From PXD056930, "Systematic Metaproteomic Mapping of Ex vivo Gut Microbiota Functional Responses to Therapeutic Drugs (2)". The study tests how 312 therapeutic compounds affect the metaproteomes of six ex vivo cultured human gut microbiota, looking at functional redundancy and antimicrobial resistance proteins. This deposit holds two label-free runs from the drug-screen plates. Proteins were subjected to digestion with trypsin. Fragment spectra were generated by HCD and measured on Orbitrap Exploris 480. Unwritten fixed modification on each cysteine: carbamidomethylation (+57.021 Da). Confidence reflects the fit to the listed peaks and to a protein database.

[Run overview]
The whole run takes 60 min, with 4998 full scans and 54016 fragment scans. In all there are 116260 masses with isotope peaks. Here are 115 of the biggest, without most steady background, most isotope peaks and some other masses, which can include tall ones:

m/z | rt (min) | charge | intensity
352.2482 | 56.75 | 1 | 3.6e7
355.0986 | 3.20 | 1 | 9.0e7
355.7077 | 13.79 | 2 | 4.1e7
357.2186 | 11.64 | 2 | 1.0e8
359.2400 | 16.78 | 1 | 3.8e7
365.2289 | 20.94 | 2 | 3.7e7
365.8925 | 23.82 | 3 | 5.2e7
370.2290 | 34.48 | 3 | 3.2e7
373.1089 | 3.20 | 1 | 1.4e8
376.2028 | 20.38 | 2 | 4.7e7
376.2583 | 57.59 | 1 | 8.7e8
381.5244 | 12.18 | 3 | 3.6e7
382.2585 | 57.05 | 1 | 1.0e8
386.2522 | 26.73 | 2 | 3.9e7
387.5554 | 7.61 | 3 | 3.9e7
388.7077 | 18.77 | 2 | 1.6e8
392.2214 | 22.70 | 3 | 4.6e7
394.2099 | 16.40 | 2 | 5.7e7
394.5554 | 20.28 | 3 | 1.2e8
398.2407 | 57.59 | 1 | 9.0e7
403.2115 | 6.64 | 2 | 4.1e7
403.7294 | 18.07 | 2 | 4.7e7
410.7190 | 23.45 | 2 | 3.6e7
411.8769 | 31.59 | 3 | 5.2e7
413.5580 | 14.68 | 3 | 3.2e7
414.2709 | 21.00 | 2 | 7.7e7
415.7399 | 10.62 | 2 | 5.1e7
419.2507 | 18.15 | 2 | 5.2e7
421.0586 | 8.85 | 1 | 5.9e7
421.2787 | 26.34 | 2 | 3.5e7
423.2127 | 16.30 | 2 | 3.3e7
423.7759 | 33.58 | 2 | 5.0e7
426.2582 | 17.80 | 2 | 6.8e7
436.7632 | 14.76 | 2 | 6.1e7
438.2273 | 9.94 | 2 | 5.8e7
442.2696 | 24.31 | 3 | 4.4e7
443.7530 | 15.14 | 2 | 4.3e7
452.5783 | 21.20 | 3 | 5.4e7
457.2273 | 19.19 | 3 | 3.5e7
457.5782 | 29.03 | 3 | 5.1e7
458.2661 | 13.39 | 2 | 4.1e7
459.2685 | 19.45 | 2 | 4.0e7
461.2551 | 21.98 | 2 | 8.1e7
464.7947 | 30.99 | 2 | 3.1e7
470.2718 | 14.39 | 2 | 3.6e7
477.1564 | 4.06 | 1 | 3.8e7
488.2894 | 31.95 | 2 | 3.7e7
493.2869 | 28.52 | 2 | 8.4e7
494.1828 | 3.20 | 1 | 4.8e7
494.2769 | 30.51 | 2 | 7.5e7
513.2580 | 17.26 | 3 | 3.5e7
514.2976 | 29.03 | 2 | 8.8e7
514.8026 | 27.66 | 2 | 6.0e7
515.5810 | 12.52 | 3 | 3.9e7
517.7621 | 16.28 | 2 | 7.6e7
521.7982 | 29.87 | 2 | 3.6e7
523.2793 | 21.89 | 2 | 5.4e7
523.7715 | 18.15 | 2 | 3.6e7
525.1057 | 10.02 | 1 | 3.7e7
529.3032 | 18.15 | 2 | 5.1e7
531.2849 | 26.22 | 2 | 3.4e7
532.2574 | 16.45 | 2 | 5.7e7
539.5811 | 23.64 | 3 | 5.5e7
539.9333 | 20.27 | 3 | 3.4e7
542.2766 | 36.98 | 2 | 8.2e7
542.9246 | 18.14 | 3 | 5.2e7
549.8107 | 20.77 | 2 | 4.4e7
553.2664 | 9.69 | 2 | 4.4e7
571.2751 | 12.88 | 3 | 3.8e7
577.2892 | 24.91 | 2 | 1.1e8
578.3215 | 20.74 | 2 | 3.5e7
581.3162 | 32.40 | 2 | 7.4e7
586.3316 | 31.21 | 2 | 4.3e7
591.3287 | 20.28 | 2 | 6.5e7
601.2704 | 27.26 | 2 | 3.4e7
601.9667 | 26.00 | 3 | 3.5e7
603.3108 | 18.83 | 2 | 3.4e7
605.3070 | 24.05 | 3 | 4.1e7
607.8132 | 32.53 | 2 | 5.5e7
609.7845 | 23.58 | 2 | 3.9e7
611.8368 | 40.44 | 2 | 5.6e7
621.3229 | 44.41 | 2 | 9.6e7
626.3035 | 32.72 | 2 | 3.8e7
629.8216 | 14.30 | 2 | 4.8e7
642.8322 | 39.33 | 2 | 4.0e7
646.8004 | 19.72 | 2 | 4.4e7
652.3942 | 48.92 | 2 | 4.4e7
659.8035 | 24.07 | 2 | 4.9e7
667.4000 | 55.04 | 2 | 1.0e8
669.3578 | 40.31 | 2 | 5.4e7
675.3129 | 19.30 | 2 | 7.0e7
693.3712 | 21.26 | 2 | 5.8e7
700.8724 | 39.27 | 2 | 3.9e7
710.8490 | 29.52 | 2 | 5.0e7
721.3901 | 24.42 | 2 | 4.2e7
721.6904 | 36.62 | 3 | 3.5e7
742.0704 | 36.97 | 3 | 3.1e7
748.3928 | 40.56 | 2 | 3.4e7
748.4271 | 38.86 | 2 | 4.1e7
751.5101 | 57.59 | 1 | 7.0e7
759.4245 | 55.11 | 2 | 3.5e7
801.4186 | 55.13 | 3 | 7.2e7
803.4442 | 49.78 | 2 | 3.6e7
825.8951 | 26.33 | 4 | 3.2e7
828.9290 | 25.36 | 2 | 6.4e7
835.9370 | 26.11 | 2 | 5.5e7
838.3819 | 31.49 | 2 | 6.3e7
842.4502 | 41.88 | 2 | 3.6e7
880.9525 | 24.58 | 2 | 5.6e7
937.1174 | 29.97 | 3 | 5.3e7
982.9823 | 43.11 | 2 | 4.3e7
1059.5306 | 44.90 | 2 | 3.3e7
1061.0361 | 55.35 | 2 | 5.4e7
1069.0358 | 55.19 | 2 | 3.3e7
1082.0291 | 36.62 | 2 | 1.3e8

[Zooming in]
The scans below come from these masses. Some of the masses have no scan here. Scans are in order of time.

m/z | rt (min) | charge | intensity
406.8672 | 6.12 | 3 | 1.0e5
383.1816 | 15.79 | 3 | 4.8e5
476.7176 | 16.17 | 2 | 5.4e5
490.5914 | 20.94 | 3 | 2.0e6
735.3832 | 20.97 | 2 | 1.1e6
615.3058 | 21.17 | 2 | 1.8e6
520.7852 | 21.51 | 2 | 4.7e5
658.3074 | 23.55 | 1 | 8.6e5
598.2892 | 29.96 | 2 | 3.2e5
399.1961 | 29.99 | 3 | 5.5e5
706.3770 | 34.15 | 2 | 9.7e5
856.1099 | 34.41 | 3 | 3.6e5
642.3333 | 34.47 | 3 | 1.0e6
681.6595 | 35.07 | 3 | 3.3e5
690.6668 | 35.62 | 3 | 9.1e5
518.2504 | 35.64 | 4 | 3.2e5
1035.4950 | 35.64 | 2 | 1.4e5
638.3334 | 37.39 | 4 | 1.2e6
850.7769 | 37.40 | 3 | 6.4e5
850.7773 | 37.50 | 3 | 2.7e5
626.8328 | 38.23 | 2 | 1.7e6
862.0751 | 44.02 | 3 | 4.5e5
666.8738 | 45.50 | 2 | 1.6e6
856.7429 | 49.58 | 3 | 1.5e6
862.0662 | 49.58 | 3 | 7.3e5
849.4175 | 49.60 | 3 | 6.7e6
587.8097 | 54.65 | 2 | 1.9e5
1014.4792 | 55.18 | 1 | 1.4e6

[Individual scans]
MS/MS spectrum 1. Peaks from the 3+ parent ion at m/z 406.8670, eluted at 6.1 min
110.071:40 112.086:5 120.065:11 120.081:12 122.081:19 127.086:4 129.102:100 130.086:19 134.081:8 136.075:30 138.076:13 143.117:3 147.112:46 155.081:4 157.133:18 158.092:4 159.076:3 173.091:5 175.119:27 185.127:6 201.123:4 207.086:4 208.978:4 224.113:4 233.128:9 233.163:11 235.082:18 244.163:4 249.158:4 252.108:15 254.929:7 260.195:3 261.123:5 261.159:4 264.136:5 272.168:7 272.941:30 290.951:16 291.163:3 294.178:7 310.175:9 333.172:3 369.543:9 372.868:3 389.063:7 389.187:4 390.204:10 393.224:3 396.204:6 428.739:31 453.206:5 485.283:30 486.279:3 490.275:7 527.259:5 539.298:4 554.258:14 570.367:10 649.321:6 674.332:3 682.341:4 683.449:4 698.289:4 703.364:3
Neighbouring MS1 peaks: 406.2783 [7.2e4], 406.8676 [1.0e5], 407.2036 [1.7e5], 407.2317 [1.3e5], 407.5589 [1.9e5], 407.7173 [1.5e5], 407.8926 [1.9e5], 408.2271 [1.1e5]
Identified fragments: 110.071: H immonium, 112.086: R-NH3 immonium, 120.081: F immonium, 158.092: y(1)-NH3, 175.119: y(1), 264.136: y(4) 2+, 390.204: y(3), 527.259: y(4), 674.332: y(5)
Candidate: GKETEFHNTR
Reliability: 90%

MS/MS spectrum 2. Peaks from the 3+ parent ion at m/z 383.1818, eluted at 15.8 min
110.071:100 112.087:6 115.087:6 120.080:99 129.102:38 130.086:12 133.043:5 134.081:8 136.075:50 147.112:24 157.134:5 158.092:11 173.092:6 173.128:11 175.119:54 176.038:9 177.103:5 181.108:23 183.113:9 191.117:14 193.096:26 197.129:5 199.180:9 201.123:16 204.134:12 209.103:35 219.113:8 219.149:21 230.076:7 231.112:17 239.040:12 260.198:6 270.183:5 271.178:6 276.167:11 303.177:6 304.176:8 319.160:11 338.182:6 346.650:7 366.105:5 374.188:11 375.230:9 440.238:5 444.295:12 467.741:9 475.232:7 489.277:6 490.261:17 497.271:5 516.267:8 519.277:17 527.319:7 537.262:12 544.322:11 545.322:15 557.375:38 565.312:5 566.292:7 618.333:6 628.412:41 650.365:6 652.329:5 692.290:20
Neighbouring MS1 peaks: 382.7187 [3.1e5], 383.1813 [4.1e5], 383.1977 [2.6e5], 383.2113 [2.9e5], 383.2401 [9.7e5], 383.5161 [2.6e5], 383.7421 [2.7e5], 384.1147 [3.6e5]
Identified fragments: 110.071: H immonium, 112.087: R-NH3 immonium, 133.043: C(cam) immonium, 136.075: Y immonium, 158.092: y(1)-NH3, 175.119: y(1), 338.182: y(2), 346.650: y(5) 2+, 475.232: y(3), 692.290: y(5)
Candidate: LNDLGCHYR
Reliability: 95%

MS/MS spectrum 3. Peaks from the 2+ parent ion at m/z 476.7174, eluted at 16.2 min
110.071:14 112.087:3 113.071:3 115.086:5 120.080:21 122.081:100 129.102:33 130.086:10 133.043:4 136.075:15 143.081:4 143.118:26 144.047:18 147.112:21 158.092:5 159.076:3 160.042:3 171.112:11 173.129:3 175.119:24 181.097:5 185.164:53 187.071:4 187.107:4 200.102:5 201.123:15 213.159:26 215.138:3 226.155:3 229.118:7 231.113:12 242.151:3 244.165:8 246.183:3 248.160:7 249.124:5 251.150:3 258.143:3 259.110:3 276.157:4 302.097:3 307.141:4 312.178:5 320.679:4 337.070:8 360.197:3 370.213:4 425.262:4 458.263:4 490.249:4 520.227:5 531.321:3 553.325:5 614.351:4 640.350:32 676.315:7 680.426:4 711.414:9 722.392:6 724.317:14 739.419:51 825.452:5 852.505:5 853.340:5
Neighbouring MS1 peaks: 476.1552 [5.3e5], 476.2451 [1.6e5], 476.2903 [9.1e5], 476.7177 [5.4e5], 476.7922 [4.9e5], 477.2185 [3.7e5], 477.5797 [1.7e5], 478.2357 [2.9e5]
Identified fragments: 112.087: R-NH3 immonium, 120.080: F immonium, 133.043: C(cam) immonium, 158.092: y(1)-NH3, 175.119: y(1), 201.123: a(2), 229.118: b(2), 258.143: a(3), 360.197: y(4), 520.227: y(5), 724.317: y(7)
Candidate: VEGFCAGGR
Reliability: 60%

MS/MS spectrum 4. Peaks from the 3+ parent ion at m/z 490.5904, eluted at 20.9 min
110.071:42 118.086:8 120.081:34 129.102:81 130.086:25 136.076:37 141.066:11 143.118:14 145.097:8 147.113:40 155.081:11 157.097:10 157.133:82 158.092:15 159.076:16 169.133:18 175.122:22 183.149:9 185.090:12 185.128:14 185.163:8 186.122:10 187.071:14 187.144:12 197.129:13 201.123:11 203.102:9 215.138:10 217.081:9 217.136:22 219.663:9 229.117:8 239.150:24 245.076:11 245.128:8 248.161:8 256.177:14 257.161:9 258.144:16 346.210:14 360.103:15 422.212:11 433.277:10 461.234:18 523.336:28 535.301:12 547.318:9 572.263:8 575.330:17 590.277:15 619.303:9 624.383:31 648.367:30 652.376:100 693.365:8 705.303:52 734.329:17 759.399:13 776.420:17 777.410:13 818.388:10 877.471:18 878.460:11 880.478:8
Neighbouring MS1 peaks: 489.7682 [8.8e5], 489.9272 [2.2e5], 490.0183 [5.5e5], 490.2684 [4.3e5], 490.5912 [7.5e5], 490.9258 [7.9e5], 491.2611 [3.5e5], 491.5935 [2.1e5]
Identified fragments: 120.081: b(2)-NH3 2+, 129.102: y(1)-H2O, 130.086: y(1)-NH3, 147.113: y(1), 239.150: b(2)-NH3, 256.177: b(2), 257.161: y(2)-H2O, 258.144: y(2)-NH3, 346.210: y(3), 360.103: int(DED), 461.234: y(4), 523.336: b(5), 572.263: y(5)-H2O, 590.277: y(5), 624.383: a(6), 652.376: b(6), 705.303: y(6), 818.388: y(7)
Candidate: VRPLGEIDEDAQK
Reliability: 99%

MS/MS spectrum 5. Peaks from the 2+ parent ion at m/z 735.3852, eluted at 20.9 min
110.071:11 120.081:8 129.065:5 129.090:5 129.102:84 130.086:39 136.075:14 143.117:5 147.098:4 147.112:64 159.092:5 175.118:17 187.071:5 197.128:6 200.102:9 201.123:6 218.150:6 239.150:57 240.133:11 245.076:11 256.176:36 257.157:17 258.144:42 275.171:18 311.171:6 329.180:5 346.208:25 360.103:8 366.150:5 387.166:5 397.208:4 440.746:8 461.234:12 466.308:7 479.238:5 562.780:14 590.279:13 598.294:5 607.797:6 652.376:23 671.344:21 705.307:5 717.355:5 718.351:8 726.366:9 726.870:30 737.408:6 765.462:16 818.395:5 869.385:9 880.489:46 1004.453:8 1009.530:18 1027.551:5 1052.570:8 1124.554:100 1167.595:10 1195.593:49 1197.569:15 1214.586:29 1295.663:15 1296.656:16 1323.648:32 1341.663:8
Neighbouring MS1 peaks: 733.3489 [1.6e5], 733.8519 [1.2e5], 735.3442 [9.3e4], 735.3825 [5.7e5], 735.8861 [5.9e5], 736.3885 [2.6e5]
The same neutral mass as scan 4, in a different charge state and at about the same time. Shared peaks include that scan's b(2), b(6), y(1), y(3), y(4), y(5), y(6) and y(7).
Identified fragments: 129.102: y(1)-H2O, 130.086: y(1)-NH3, 147.112: y(1), 187.071: int(GE), 200.102: int(AQ), 239.150: b(2)-NH3, 245.076: int(DE), 256.176: b(2), 258.144: y(2)-NH3, 275.171: y(2), 329.180: y(3)-NH3, 346.208: y(3), 360.103: int(DED), 397.208: int(PLGE), 440.746: b(8) 2+, 461.234: y(4), 466.308: b(4), 562.780: b(10) 2+, 590.279: y(5), 598.294: b(11) 2+, 607.797: y(11) 2+, 652.376: b(6), 705.307: y(6), 726.870: precursor-NH3 2+, 765.462: b(7), 818.395: y(7), 880.489: b(8), 1004.453: y(9), 1009.530: b(9), 1124.554: b(10), 1167.595: a(11), 1195.593: b(11), 1197.569: y(11)-NH3, 1214.586: y(11), 1295.663: a(12), 1296.656: a(12) iso1, 1323.648: b(12)
Candidate: VRPLGEIDEDAQK
Reliability: 99%

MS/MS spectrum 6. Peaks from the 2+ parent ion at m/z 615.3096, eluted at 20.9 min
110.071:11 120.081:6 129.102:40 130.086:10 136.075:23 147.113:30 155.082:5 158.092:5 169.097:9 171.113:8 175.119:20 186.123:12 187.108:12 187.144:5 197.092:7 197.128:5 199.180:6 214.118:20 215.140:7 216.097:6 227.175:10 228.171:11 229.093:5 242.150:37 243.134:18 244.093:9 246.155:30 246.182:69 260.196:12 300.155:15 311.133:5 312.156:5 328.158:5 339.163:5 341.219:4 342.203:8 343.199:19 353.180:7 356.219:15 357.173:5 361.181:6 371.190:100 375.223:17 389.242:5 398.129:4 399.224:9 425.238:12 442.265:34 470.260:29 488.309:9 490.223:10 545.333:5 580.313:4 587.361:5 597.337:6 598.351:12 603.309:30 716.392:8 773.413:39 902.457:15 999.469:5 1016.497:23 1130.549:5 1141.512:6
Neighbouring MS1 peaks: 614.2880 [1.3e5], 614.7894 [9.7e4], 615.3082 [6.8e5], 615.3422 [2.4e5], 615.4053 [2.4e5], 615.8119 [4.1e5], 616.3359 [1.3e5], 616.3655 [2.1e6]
Identified fragments: 158.092: y(1)-NH3, 175.119: y(1), 186.123: a(2), 197.092: b(2)-NH3, 214.118: b(2), 246.155: y(2), 300.155: int(EGI), 311.133: b(3)-NH3, 328.158: b(3), 356.219: int(IIE), 361.181: y(3), 490.223: y(4), 603.309: y(5), 716.392: y(6), 773.413: y(7), 902.457: y(8), 999.469: y(9)-NH3, 1016.497: y(9), 1130.549: y(10)
Candidate: VNNEGIIEDAR
Reliability: 99%

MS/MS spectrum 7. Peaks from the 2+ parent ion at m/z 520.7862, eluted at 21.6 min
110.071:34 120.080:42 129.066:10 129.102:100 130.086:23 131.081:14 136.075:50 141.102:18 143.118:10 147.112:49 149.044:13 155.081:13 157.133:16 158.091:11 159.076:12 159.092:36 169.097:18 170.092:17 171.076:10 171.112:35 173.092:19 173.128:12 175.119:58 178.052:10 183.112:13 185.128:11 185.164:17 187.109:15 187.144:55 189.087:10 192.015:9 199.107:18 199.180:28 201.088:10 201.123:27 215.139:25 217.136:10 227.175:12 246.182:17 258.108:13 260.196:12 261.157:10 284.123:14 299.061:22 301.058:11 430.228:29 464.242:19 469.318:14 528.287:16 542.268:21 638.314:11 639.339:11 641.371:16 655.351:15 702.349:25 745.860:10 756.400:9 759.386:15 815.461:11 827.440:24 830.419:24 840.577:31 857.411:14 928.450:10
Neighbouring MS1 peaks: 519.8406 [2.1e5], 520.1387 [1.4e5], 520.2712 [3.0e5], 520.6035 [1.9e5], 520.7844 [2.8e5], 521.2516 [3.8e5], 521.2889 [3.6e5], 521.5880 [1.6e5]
Identified fragments: 129.102: y(1)-H2O, 130.086: y(1)-NH3, 147.112: y(1), 430.228: y(4), 464.242: y(9) 2+, 759.386: y(7), 830.419: y(8)
Candidate: LPADLTPADK
Reliability: 90%

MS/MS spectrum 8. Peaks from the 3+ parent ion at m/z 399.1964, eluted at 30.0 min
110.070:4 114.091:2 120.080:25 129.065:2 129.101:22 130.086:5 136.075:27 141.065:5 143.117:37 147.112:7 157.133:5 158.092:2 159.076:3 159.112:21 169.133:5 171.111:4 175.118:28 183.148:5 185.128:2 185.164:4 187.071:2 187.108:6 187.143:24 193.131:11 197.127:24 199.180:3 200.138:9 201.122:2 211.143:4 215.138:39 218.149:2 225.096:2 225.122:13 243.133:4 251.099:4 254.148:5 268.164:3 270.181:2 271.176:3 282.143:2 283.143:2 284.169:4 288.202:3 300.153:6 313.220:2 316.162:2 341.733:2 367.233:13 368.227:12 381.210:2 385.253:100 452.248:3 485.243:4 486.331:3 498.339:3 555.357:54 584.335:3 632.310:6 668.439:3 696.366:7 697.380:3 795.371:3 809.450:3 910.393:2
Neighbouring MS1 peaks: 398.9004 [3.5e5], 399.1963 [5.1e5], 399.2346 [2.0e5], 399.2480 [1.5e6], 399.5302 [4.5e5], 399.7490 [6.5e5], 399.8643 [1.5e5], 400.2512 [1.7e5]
Identified fragments: 110.070: H immonium, 120.080: F immonium, 129.101: y(1)-H2O, 130.086: y(1)-NH3, 136.075: Y immonium, 147.112: y(1), 187.143: a(2), 197.127: b(2)-H2O, 215.138: b(2), 268.164: b(3)-H2O, 284.169: y(2), 300.153: int(LAD), 485.243: y(4), 632.310: y(5), 795.371: y(6), 910.393: y(7)
Candidate: TLADYFNSHK
Reliability: 99%

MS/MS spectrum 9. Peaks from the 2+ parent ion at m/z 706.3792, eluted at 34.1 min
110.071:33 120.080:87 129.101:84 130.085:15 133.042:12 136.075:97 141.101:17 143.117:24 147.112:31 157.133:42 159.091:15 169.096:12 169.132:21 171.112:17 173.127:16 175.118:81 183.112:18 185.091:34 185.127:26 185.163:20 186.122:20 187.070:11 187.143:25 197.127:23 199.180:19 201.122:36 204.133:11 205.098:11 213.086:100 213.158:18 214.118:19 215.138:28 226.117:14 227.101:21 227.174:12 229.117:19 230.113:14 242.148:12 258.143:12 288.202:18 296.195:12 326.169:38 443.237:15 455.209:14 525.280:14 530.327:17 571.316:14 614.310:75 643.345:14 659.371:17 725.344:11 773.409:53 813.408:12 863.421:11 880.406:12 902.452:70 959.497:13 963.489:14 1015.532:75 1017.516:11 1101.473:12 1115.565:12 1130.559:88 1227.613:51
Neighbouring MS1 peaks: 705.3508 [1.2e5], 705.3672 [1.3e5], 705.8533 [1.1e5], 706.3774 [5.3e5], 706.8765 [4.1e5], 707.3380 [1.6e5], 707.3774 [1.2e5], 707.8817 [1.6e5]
Identified fragments: 157.133: a(2), 175.118: y(1), 185.127: b(2), 288.202: y(2), 326.169: int(PDL), 455.209: int(PDLE), 530.327: y(4), 614.310: y(10) 2+, 659.371: y(5), 773.409: y(6), 902.452: y(7), 1015.532: y(8), 1130.559: y(9), 1227.613: y(10)
Candidate: LAPDLENEEILR
Reliability: 90%

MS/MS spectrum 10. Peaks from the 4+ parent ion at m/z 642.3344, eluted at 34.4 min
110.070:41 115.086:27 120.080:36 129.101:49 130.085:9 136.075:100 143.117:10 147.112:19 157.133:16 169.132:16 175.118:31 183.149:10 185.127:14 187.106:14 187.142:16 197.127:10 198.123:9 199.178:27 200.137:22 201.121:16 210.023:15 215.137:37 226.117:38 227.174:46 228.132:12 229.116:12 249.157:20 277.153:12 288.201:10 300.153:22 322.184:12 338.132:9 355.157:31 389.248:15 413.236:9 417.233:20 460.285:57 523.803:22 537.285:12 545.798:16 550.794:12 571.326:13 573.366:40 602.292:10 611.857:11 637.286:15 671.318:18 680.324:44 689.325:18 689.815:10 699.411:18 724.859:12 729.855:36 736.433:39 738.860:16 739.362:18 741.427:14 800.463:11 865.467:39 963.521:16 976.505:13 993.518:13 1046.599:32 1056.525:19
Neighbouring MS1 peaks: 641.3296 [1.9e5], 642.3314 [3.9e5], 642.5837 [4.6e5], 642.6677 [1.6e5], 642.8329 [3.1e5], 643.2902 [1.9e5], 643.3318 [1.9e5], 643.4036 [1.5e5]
Identified fragments: 110.070: H immonium, 136.075: Y immonium, 175.118: y(1), 183.149: a(2), 288.201: y(2), 355.157: int(PQE), 389.248: y(3), 460.285: y(4), 537.285: y(9)-NH3 2+, 545.798: y(9) 2+, 573.366: y(5), 602.292: b(11) 2+, 637.286: b(12)-NH3 2+, 680.324: b(13)-H2O 2+, 689.325: b(13) 2+, 729.855: b(14)-H2O 2+, 736.433: y(6), 738.860: b(14) 2+, 739.362: b(14) 2+ iso1, 865.467: y(7), 976.505: y(8)-NH3, 993.518: y(8)
Candidate: LPNTHLVM[Oxidation]HGSSSVPQEYLATIR
Reliability: 98%

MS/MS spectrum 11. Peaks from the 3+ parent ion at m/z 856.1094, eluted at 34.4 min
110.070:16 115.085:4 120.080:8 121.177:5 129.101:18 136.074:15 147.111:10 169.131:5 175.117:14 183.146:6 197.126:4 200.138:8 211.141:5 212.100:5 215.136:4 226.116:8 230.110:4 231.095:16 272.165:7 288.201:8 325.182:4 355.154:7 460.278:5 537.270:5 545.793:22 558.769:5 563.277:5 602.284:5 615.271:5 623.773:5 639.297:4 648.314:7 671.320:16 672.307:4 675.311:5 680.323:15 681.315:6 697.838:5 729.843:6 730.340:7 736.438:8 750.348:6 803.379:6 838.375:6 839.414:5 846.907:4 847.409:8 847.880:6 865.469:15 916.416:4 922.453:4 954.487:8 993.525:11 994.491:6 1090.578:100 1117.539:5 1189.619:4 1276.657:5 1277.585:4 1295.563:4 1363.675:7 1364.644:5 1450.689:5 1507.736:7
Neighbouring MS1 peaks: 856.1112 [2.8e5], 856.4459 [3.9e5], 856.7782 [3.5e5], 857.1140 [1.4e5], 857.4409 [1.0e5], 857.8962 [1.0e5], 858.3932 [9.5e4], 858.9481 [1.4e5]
The same neutral mass as scan 10, at another charge and at about the same time. The peaks in common include scan 10's y(1), y(2), y(4), y(7), y(8) and y(9) 2+.
Identified fragments: 110.070: H immonium, 136.074: Y immonium, 169.131: int(VP-CO), 175.117: y(1), 183.146: a(2), 197.126: int(VP), 211.141: b(2), 212.100: int(PN), 215.136: int(TI), 226.116: int(PQ), 288.201: y(2), 325.182: b(3), 355.154: int(PQE), 460.278: y(4), 545.793: y(9) 2+, 680.323: b(13)-H2O 2+, 730.340: b(14)-NH3 2+, 865.469: y(7), 993.525: y(8), 1090.578: y(9)
Candidate: LPNTHLVM[Oxidation]HGSSSVPQEYLATIR
Reliability: 90%

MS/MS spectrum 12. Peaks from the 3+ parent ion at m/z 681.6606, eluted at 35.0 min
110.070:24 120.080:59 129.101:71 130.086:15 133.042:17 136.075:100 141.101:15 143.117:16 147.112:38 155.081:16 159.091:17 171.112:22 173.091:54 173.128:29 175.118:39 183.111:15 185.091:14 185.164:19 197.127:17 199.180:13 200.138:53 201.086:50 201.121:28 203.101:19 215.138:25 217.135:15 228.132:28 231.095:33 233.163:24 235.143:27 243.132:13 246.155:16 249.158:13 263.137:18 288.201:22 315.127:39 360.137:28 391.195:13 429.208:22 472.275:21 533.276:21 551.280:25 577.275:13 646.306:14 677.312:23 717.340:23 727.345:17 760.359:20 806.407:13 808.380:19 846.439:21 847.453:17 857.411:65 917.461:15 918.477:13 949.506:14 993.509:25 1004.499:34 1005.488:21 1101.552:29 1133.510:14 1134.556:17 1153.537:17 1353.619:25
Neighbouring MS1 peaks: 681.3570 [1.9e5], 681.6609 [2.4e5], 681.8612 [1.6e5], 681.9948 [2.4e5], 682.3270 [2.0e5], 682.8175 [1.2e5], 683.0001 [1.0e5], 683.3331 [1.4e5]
Identified fragments: 120.080: F immonium, 129.101: y(1)-H2O, 130.086: y(1)-NH3, 133.042: C(cam) immonium, 136.075: Y immonium, 147.112: y(1), 173.091: a(2), 201.086: b(2), 315.127: b(3), 391.195: int(NLY), 533.276: y(5), 577.275: y(10) 2+, 677.312: y(12) 2+, 808.380: y(14) 2+, 846.439: y(8), 993.509: y(9), 1153.537: y(10), 1353.619: y(12)
Candidate: AENLYVAECFANKGPTMK
Reliability: 99%

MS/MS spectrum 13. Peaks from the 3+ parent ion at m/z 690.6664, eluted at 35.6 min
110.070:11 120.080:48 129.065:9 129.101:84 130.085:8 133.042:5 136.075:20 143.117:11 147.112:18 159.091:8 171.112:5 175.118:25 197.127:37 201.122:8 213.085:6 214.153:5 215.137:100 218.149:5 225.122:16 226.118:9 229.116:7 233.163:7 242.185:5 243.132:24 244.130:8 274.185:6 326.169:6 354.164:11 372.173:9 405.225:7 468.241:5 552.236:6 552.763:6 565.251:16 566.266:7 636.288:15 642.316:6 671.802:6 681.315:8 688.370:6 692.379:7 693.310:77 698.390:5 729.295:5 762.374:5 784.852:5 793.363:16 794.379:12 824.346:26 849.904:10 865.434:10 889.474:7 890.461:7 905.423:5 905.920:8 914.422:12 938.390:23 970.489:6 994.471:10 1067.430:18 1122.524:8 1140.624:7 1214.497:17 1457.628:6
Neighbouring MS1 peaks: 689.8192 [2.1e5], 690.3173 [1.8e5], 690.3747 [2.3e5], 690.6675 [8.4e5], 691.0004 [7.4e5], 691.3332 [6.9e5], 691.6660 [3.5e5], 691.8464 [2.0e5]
Identified fragments: 120.080: F immonium, 129.065: int(GA), 133.042: C(cam) immonium, 175.118: y(1), 215.137: a(2), 225.122: b(2)-H2O, 242.185: int(LK), 243.132: b(2), 274.185: y(2), 354.164: b(3)-H2O, 372.173: b(3), 405.225: y(3), 565.251: y(4), 636.288: y(5), 671.802: y(11) 2+, 693.310: y(6), 784.852: y(13)-NH3 2+, 793.363: y(13) 2+, 824.346: y(7), 849.904: y(14) 2+, 905.423: y(15)-H2O 2+, 905.920: y(15)-NH3 2+, 914.422: y(15) 2+, 938.390: y(8), 1067.430: y(9), 1214.497: y(10), 1457.628: y(12)
Candidate: EIELKDKFENMGACMVR
Reliability: 99%

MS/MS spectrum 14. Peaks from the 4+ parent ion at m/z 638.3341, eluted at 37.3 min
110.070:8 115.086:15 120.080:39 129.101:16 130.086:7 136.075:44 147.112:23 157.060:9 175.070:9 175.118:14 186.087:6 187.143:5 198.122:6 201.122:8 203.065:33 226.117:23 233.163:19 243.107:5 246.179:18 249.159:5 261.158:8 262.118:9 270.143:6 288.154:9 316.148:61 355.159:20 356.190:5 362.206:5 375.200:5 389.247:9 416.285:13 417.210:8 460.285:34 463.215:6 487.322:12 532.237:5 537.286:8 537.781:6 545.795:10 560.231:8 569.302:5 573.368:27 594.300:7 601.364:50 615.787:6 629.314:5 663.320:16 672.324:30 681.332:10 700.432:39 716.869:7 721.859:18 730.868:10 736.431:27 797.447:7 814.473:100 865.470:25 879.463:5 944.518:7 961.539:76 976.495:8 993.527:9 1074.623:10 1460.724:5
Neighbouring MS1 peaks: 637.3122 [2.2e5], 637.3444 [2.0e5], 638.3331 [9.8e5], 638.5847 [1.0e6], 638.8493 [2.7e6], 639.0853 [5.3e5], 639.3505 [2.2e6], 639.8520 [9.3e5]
Relative to scan 11, this peptide measures about 16.00 Da lighter. The peaks in common include that scan's y(1), y(4), y(7), y(8) and y(9) 2+.
Identified fragments: 110.070: H immonium, 136.075: Y immonium, 175.118: y(1), 355.159: int(PQE), 389.247: y(3), 460.285: y(4), 537.286: y(9)-NH3 2+, 545.795: y(9) 2+, 573.368: y(5), 594.300: b(11) 2+, 672.324: b(13)-H2O 2+, 681.332: b(13) 2+, 716.869: y(13)-H2O 2+, 721.859: b(14)-H2O 2+, 730.868: b(14) 2+, 736.431: y(6), 865.470: y(7), 976.495: y(8)-NH3, 993.527: y(8), 1460.724: b(14)
Candidate: LPNTHLVMHGSSSVPQEYLATIR
Reliability: 90%
Another precursor seems to contribute: SDLFNVNAGIVK, charge 2, m/z 638.85; its peaks: 147.112: y(1), 203.065: b(2), 246.179: y(2), 316.148: b(3), 416.285: y(4), 463.215: b(4), 487.322: y(5), 601.364: y(6), 700.432: y(7), 814.473: y(8), 961.539: y(9), 1074.623: y(10)

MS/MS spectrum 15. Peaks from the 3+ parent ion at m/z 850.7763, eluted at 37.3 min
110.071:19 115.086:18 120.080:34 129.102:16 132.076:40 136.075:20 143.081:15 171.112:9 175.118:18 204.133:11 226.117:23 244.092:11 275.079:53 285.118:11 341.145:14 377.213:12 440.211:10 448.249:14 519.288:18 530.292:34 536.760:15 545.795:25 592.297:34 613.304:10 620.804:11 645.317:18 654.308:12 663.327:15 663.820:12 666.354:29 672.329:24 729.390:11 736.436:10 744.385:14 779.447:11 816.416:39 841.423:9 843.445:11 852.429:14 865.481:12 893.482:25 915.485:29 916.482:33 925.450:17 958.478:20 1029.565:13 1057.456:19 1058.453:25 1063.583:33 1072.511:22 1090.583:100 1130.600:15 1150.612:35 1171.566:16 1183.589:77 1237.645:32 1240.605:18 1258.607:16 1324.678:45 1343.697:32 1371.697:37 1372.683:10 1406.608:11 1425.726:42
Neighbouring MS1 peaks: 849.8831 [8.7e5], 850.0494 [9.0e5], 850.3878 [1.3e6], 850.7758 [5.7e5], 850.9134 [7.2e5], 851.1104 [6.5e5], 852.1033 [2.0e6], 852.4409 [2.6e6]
Same neutral mass as scan 14, at another charge and at about the same time. The peaks in common include scan 14's y(1), y(6), y(7) and y(9) 2+.
Identified fragments: 110.071: H immonium, 136.075: Y immonium, 175.118: y(1), 545.795: y(9) 2+, 672.329: b(13)-H2O 2+, 736.436: y(6), 865.481: y(7), 1090.583: y(9)
Candidate: LPNTHLVMHGSSSVPQEYLATIR
Reliability: 60%

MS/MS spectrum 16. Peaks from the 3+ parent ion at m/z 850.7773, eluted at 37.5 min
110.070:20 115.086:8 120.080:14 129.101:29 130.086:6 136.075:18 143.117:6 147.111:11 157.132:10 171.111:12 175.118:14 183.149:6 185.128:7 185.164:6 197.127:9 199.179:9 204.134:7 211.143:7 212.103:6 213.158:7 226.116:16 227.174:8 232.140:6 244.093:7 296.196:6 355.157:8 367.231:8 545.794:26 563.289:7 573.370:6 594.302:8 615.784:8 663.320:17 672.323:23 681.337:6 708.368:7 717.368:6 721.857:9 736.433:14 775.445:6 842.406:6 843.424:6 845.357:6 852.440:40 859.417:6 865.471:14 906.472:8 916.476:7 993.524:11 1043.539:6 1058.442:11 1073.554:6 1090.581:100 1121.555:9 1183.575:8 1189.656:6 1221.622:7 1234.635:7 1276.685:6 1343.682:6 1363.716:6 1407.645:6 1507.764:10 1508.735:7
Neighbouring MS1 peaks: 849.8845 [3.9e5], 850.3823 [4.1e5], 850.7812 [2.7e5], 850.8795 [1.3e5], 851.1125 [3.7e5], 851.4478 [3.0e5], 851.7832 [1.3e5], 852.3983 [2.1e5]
Same neutral mass as scan 14, at another charge and at about the same time. Shared peaks include that scan's b(11) 2+, b(13) 2+, y(1), y(5), y(6), y(7), y(8) and y(9) 2+.
Identified fragments: 110.070: H immonium, 136.075: Y immonium, 157.132: int(LA-CO), 175.118: y(1), 183.149: a(2), 185.128: int(LA), 185.164: int(LV-CO), 197.127: int(VP), 211.143: b(2), 212.103: int(PN), 213.158: int(LV), 226.116: int(PQ), 355.157: int(PQE), 545.794: y(9) 2+, 563.289: b(5), 573.370: y(5), 594.302: b(11) 2+, 672.323: b(13)-H2O 2+, 681.337: b(13) 2+, 717.368: y(13)-NH3 2+, 721.857: b(14)-H2O 2+, 736.433: y(6), 775.445: b(7), 843.424: b(16) 2+, 865.471: y(7), 906.472: b(8), 993.524: y(8), 1043.539: b(9), 1073.554: y(9)-NH3, 1090.581: y(9), 1189.656: y(10), 1276.685: y(11), 1363.716: y(12), 1507.764: y(14)
Candidate: LPNTHLVMHGSSSVPQEYLATIR
Reliability: 99%

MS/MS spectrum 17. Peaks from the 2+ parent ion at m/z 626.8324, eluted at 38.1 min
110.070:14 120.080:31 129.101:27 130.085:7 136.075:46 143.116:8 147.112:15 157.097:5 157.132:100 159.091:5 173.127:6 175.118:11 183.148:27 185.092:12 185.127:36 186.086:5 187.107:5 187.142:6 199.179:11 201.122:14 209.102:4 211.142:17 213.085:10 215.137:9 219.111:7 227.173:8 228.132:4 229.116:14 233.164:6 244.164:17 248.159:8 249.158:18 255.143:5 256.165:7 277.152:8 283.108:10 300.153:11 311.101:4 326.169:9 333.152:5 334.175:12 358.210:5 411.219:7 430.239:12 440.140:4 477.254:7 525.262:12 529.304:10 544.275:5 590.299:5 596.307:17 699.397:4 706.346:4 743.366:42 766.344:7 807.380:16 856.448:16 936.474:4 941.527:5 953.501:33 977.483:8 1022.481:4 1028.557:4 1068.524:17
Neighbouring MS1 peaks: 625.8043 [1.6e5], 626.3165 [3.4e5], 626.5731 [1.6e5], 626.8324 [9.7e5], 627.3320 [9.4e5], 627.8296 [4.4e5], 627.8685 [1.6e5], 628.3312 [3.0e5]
Identified fragments: 120.080: F immonium, 129.101: y(1)-H2O, 130.085: y(1)-NH3, 136.075: Y immonium, 147.112: y(1), 157.132: a(2), 183.148: int(PL-CO), 185.092: int(DP-CO), 185.127: b(2), 186.086: int(AN), 201.122: int(ID-CO), 211.142: int(PL), 213.085: int(DP), 219.111: int(FA), 229.116: int(ID), 248.159: y(2), 300.153: b(3), 326.169: int(IDP), 333.152: int(FAN), 358.210: int(PLF), 411.219: y(3), 477.254: y(8) 2+, 525.262: y(4), 706.346: int(PLFANY), 743.366: y(6), 856.448: y(7), 936.474: y(8)-NH3, 953.501: y(8), 1068.524: y(9)
Candidate: AIDPLFANYTK
Reliability: 99%

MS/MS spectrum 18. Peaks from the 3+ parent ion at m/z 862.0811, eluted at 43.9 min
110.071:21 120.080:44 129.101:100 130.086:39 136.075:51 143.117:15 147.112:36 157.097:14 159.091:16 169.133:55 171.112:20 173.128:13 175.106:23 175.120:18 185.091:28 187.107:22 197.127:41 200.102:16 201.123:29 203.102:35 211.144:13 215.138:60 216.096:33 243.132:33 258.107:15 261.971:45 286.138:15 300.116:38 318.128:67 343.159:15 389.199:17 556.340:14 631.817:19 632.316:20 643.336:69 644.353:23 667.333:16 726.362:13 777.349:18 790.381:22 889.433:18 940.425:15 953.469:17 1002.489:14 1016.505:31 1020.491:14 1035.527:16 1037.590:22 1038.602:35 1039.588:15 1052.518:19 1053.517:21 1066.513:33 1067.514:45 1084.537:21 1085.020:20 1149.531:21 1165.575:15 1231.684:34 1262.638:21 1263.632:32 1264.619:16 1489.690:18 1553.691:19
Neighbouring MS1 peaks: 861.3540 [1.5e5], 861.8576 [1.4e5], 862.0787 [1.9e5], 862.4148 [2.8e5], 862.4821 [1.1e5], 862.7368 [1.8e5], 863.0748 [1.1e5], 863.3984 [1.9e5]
Identified fragments: 129.101: y(1)-H2O, 130.086: y(1)-NH3, 147.112: y(1), 175.106: a(2), 185.091: b(2)-H2O, 203.102: b(2), 286.138: int(GVE), 300.116: b(3)-H2O, 318.128: b(3), 343.159: int(DNI), 643.336: y(6), 777.349: y(14) 2+, 790.381: y(7), 889.433: y(8), 1002.489: y(9)-H2O, 1020.491: y(9), 1149.531: y(10), 1489.690: y(14)-CH4SO, 1553.691: y(14)
Candidate: TTDVTGTIELPEGVEMVM[Oxidation]PGDNIK + a sodium ion in place of a proton (+21.982 Da) (site open)
Reliability: 40%

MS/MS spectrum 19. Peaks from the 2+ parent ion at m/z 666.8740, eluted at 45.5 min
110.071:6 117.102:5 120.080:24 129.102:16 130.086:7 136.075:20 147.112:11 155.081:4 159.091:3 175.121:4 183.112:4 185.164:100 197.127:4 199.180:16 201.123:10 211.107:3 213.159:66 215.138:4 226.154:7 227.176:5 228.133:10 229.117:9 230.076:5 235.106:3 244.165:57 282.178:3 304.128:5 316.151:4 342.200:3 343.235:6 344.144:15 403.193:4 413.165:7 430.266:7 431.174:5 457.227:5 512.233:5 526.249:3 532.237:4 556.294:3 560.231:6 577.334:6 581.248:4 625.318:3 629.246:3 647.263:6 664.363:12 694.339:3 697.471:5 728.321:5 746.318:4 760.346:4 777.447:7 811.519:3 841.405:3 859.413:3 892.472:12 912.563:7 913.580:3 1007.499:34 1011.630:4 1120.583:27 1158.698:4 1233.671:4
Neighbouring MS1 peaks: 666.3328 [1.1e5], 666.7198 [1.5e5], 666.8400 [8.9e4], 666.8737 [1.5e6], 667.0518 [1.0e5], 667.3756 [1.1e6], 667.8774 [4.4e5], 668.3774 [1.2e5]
Identified fragments: 120.080: F immonium, 129.102: y(1)-H2O, 130.086: y(1)-NH3, 147.112: y(1), 183.112: int(LS-H2O), 185.164: a(2), 197.127: int(VP), 199.180: int(LI-CO), 201.123: int(LS), 213.159: b(2), 226.154: y(2)-H2O, 227.176: int(LI), 229.117: int(ID), 235.106: int(SF), 244.165: y(2), 316.151: int(DLS), 342.200: int(LID), 343.235: y(3), 344.144: int(IDD), 430.266: y(4), 431.174: int(DDLS), 457.227: int(LIDD), 556.294: b(5), 577.334: y(5), 664.363: y(6), 777.447: y(7), 892.472: y(8), 1007.499: y(9), 1120.583: y(10), 1233.671: y(11)
Candidate: VLIDDLSFSVPK
Reliability: 99%

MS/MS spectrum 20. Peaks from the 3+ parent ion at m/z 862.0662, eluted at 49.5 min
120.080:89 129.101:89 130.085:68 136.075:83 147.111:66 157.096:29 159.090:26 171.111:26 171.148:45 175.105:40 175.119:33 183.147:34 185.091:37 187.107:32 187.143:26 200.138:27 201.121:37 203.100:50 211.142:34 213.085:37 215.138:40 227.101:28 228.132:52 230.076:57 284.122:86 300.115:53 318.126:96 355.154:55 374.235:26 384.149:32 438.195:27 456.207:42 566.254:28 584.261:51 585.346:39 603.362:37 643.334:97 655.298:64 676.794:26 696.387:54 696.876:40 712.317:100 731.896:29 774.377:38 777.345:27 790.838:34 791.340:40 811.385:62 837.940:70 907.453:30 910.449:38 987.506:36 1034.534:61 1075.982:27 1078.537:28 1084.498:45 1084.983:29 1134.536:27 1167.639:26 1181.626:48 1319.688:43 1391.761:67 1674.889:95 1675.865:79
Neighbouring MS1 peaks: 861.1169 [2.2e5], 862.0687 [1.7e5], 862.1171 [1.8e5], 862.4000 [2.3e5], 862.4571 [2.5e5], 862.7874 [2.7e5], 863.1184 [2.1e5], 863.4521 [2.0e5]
Identified fragments: 129.101: y(1)-H2O, 130.085: y(1)-NH3, 147.111: y(1), 175.105: a(2), 185.091: b(2)-H2O, 203.100: b(2), 300.115: b(3)-H2O, 318.126: b(3), 374.235: y(3), 384.149: int(PGDN), 643.334: y(6), 774.377: y(7), 1075.982: y(20)-NH3 2+, 1084.498: y(20) 2+
Candidate: TTDVTGTIELPEGVEMVMPGDNIK, carrying a calcium ion in place of two protons (+37.947 Da) at an undetermined site
Reliability: 40%

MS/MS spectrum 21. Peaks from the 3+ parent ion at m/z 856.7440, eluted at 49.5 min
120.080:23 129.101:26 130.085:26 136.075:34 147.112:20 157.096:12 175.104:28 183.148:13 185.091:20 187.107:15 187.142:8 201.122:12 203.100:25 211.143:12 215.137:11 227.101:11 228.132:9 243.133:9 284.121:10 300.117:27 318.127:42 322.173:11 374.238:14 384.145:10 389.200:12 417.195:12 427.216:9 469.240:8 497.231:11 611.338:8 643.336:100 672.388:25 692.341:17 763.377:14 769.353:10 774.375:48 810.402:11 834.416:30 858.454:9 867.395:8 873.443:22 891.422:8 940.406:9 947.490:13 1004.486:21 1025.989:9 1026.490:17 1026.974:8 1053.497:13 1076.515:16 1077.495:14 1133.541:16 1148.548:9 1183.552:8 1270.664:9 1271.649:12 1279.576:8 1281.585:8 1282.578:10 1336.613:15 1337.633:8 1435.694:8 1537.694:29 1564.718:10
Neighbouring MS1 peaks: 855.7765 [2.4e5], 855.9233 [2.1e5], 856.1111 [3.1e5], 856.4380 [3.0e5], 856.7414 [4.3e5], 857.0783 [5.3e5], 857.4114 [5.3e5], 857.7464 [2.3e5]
Identified fragments: 129.101: y(1)-H2O, 130.085: y(1)-NH3, 147.112: y(1), 157.096: int(GV), 175.104: a(2), 183.148: int(LP-CO), 185.091: b(2)-H2O, 187.142: int(TI-CO), 201.122: int(VT), 203.100: b(2), 211.143: int(LP), 215.137: int(TI), 228.132: int(NI), 243.133: int(IE), 300.117: b(3)-H2O, 318.127: b(3), 322.173: y(6) 2+, 374.238: y(3), 389.200: a(4), 417.195: b(4), 497.231: int(PGDNI), 643.336: y(6), 769.353: y(14) 2+, 774.375: y(7), 873.443: y(8), 1004.486: y(9), 1025.989: y(19) 2+, 1026.490: y(19) 2+ iso1, 1076.515: y(20) 2+, 1133.541: y(10), 1183.552: y(22) 2+, 1279.576: b(12), 1336.613: b(13), 1435.694: b(14), 1537.694: y(14), 1564.718: b(15)
Candidate: TTDVTGTIELPEGVEMVMPGDNIK with a sodium ion in place of a proton (+21.982 Da) (unlocalised)
Reliability: 90%

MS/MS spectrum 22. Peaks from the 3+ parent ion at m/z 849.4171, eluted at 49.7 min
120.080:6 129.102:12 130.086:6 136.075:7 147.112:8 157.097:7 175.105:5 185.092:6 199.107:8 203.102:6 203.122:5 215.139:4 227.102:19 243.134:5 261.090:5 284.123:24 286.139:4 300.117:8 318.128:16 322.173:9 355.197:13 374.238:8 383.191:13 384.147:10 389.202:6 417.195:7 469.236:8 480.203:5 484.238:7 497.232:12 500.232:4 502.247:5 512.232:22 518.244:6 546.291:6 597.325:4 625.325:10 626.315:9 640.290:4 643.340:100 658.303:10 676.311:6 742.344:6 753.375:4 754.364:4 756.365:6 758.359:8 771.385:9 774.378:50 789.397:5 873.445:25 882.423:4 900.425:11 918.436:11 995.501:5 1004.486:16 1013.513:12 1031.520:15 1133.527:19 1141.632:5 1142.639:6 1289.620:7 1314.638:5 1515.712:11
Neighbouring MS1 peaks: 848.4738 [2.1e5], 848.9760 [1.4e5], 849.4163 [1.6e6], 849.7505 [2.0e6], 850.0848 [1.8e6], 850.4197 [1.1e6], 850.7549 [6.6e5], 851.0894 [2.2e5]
Compared with scan 21, this peptide measures about 21.98 Da lighter. The peaks in common include that scan's y(1), y(3), y(6), y(6) 2+, y(7), y(8), y(9) and y(10). Shifted by that mass, divided by the ion's charge: that scan's b(13) to 1314.638, y(14) to 1515.712, y(14) 2+ to 758.359.
Identified fragments: 129.102: y(1)-H2O, 130.086: y(1)-NH3, 147.112: y(1), 157.097: int(GV), 175.105: a(2), 185.092: b(2)-H2O, 199.107: int(PE-CO), 203.102: b(2), 215.139: int(TI), 227.102: int(PE), 243.134: int(IE), 261.090: int(EM), 284.123: int(PEG), 286.139: int(EGV), 300.117: b(3)-H2O, 318.128: b(3), 322.173: y(6) 2+, 374.238: y(3), 383.191: int(PEGV), 384.147: int(PGDN), 389.202: a(4), 417.195: b(4), 497.232: int(PGDNI), 500.232: b(5)-H2O, 512.232: int(PEGVE), 518.244: b(5), 546.291: y(5), 625.325: y(6)-H2O, 626.315: y(6)-NH3, 643.340: y(6), 658.303: b(7)-H2O, 676.311: b(7), 756.365: y(7)-H2O, 758.359: y(14) 2+, 771.385: b(8)-H2O, 774.378: y(7), 789.397: b(8), 873.445: y(8), 900.425: b(9)-H2O, 918.436: b(9), 1004.486: y(9), 1013.513: b(10)-H2O, 1031.520: b(10), 1133.527: y(10), 1289.620: y(12), 1314.638: b(13), 1515.712: y(14)
Candidate: TTDVTGTIELPEGVEMVMPGDNIK
Reliability: 99%

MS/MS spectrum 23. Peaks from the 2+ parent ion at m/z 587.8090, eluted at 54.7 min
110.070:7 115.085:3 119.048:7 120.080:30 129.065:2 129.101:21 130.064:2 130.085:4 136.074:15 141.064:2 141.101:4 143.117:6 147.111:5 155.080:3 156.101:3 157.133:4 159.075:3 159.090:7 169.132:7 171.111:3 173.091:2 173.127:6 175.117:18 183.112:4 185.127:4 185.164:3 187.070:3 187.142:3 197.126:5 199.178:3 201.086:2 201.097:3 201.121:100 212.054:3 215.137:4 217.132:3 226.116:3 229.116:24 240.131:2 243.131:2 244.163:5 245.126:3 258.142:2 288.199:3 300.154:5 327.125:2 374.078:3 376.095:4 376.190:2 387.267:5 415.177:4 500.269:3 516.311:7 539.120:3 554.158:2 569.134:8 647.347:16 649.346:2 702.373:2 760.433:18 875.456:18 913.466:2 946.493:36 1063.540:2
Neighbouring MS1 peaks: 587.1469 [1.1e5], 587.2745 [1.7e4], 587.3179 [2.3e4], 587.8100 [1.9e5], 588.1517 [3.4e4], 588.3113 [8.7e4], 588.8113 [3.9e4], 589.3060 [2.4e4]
Identified fragments: 157.133: int(IA-CO), 159.075: int(AD-CO), 175.117: y(1), 185.127: int(IA), 187.070: int(AD), 201.121: a(2), 229.116: b(2), 288.199: y(2), 300.154: b(3), 387.267: y(3), 415.177: b(4), 516.311: y(4), 647.347: y(5), 760.433: y(6), 875.456: y(7), 946.493: y(8)
Candidate: DIADLMEVLR
Reliability: 99%

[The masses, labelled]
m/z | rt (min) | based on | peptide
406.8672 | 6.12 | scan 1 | GKETEFHNTR
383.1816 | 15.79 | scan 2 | LNDLGCHYR
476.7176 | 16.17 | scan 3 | VEGFCAGGR (uncertain)
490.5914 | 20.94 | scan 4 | VRPLGEIDEDAQK
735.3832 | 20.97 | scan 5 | VRPLGEIDEDAQK
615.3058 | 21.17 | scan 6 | VNNEGIIEDAR
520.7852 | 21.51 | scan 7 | LPADLTPADK
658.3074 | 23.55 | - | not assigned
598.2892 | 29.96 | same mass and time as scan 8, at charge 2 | TLADYFNSHK
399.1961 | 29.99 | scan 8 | TLADYFNSHK
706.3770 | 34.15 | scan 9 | LAPDLENEEILR
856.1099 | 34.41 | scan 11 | LPNTHLVM[Oxidation]HGSSSVPQEYLATIR
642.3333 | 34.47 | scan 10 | LPNTHLVM[Oxidation]HGSSSVPQEYLATIR
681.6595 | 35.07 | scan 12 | AENLYVAECFANKGPTMK
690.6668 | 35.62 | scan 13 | EIELKDKFENMGACMVR
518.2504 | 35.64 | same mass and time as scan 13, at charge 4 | EIELKDKFENMGACMVR
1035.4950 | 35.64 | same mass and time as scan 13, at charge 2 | EIELKDKFENMGACMVR
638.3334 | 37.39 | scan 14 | LPNTHLVMHGSSSVPQEYLATIR
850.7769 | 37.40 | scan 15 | LPNTHLVMHGSSSVPQEYLATIR (uncertain)
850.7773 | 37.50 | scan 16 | LPNTHLVMHGSSSVPQEYLATIR
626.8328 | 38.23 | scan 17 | AIDPLFANYTK
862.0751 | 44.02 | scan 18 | TTDVTGTIELPEGVEMVM[Oxidation]PGDNIK plus a sodium ion in place of a proton (+21.982 Da), site not determined (only a guess)
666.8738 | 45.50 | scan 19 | VLIDDLSFSVPK
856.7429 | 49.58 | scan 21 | TTDVTGTIELPEGVEMVMPGDNIK, carrying a sodium ion in place of a proton (+21.982 Da) at an undetermined site
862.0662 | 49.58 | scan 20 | TTDVTGTIELPEGVEMVMPGDNIK plus a calcium ion in place of two protons (+37.947 Da), site not determined (only a guess)
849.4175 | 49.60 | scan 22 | TTDVTGTIELPEGVEMVMPGDNIK
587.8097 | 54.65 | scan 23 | DIADLMEVLR
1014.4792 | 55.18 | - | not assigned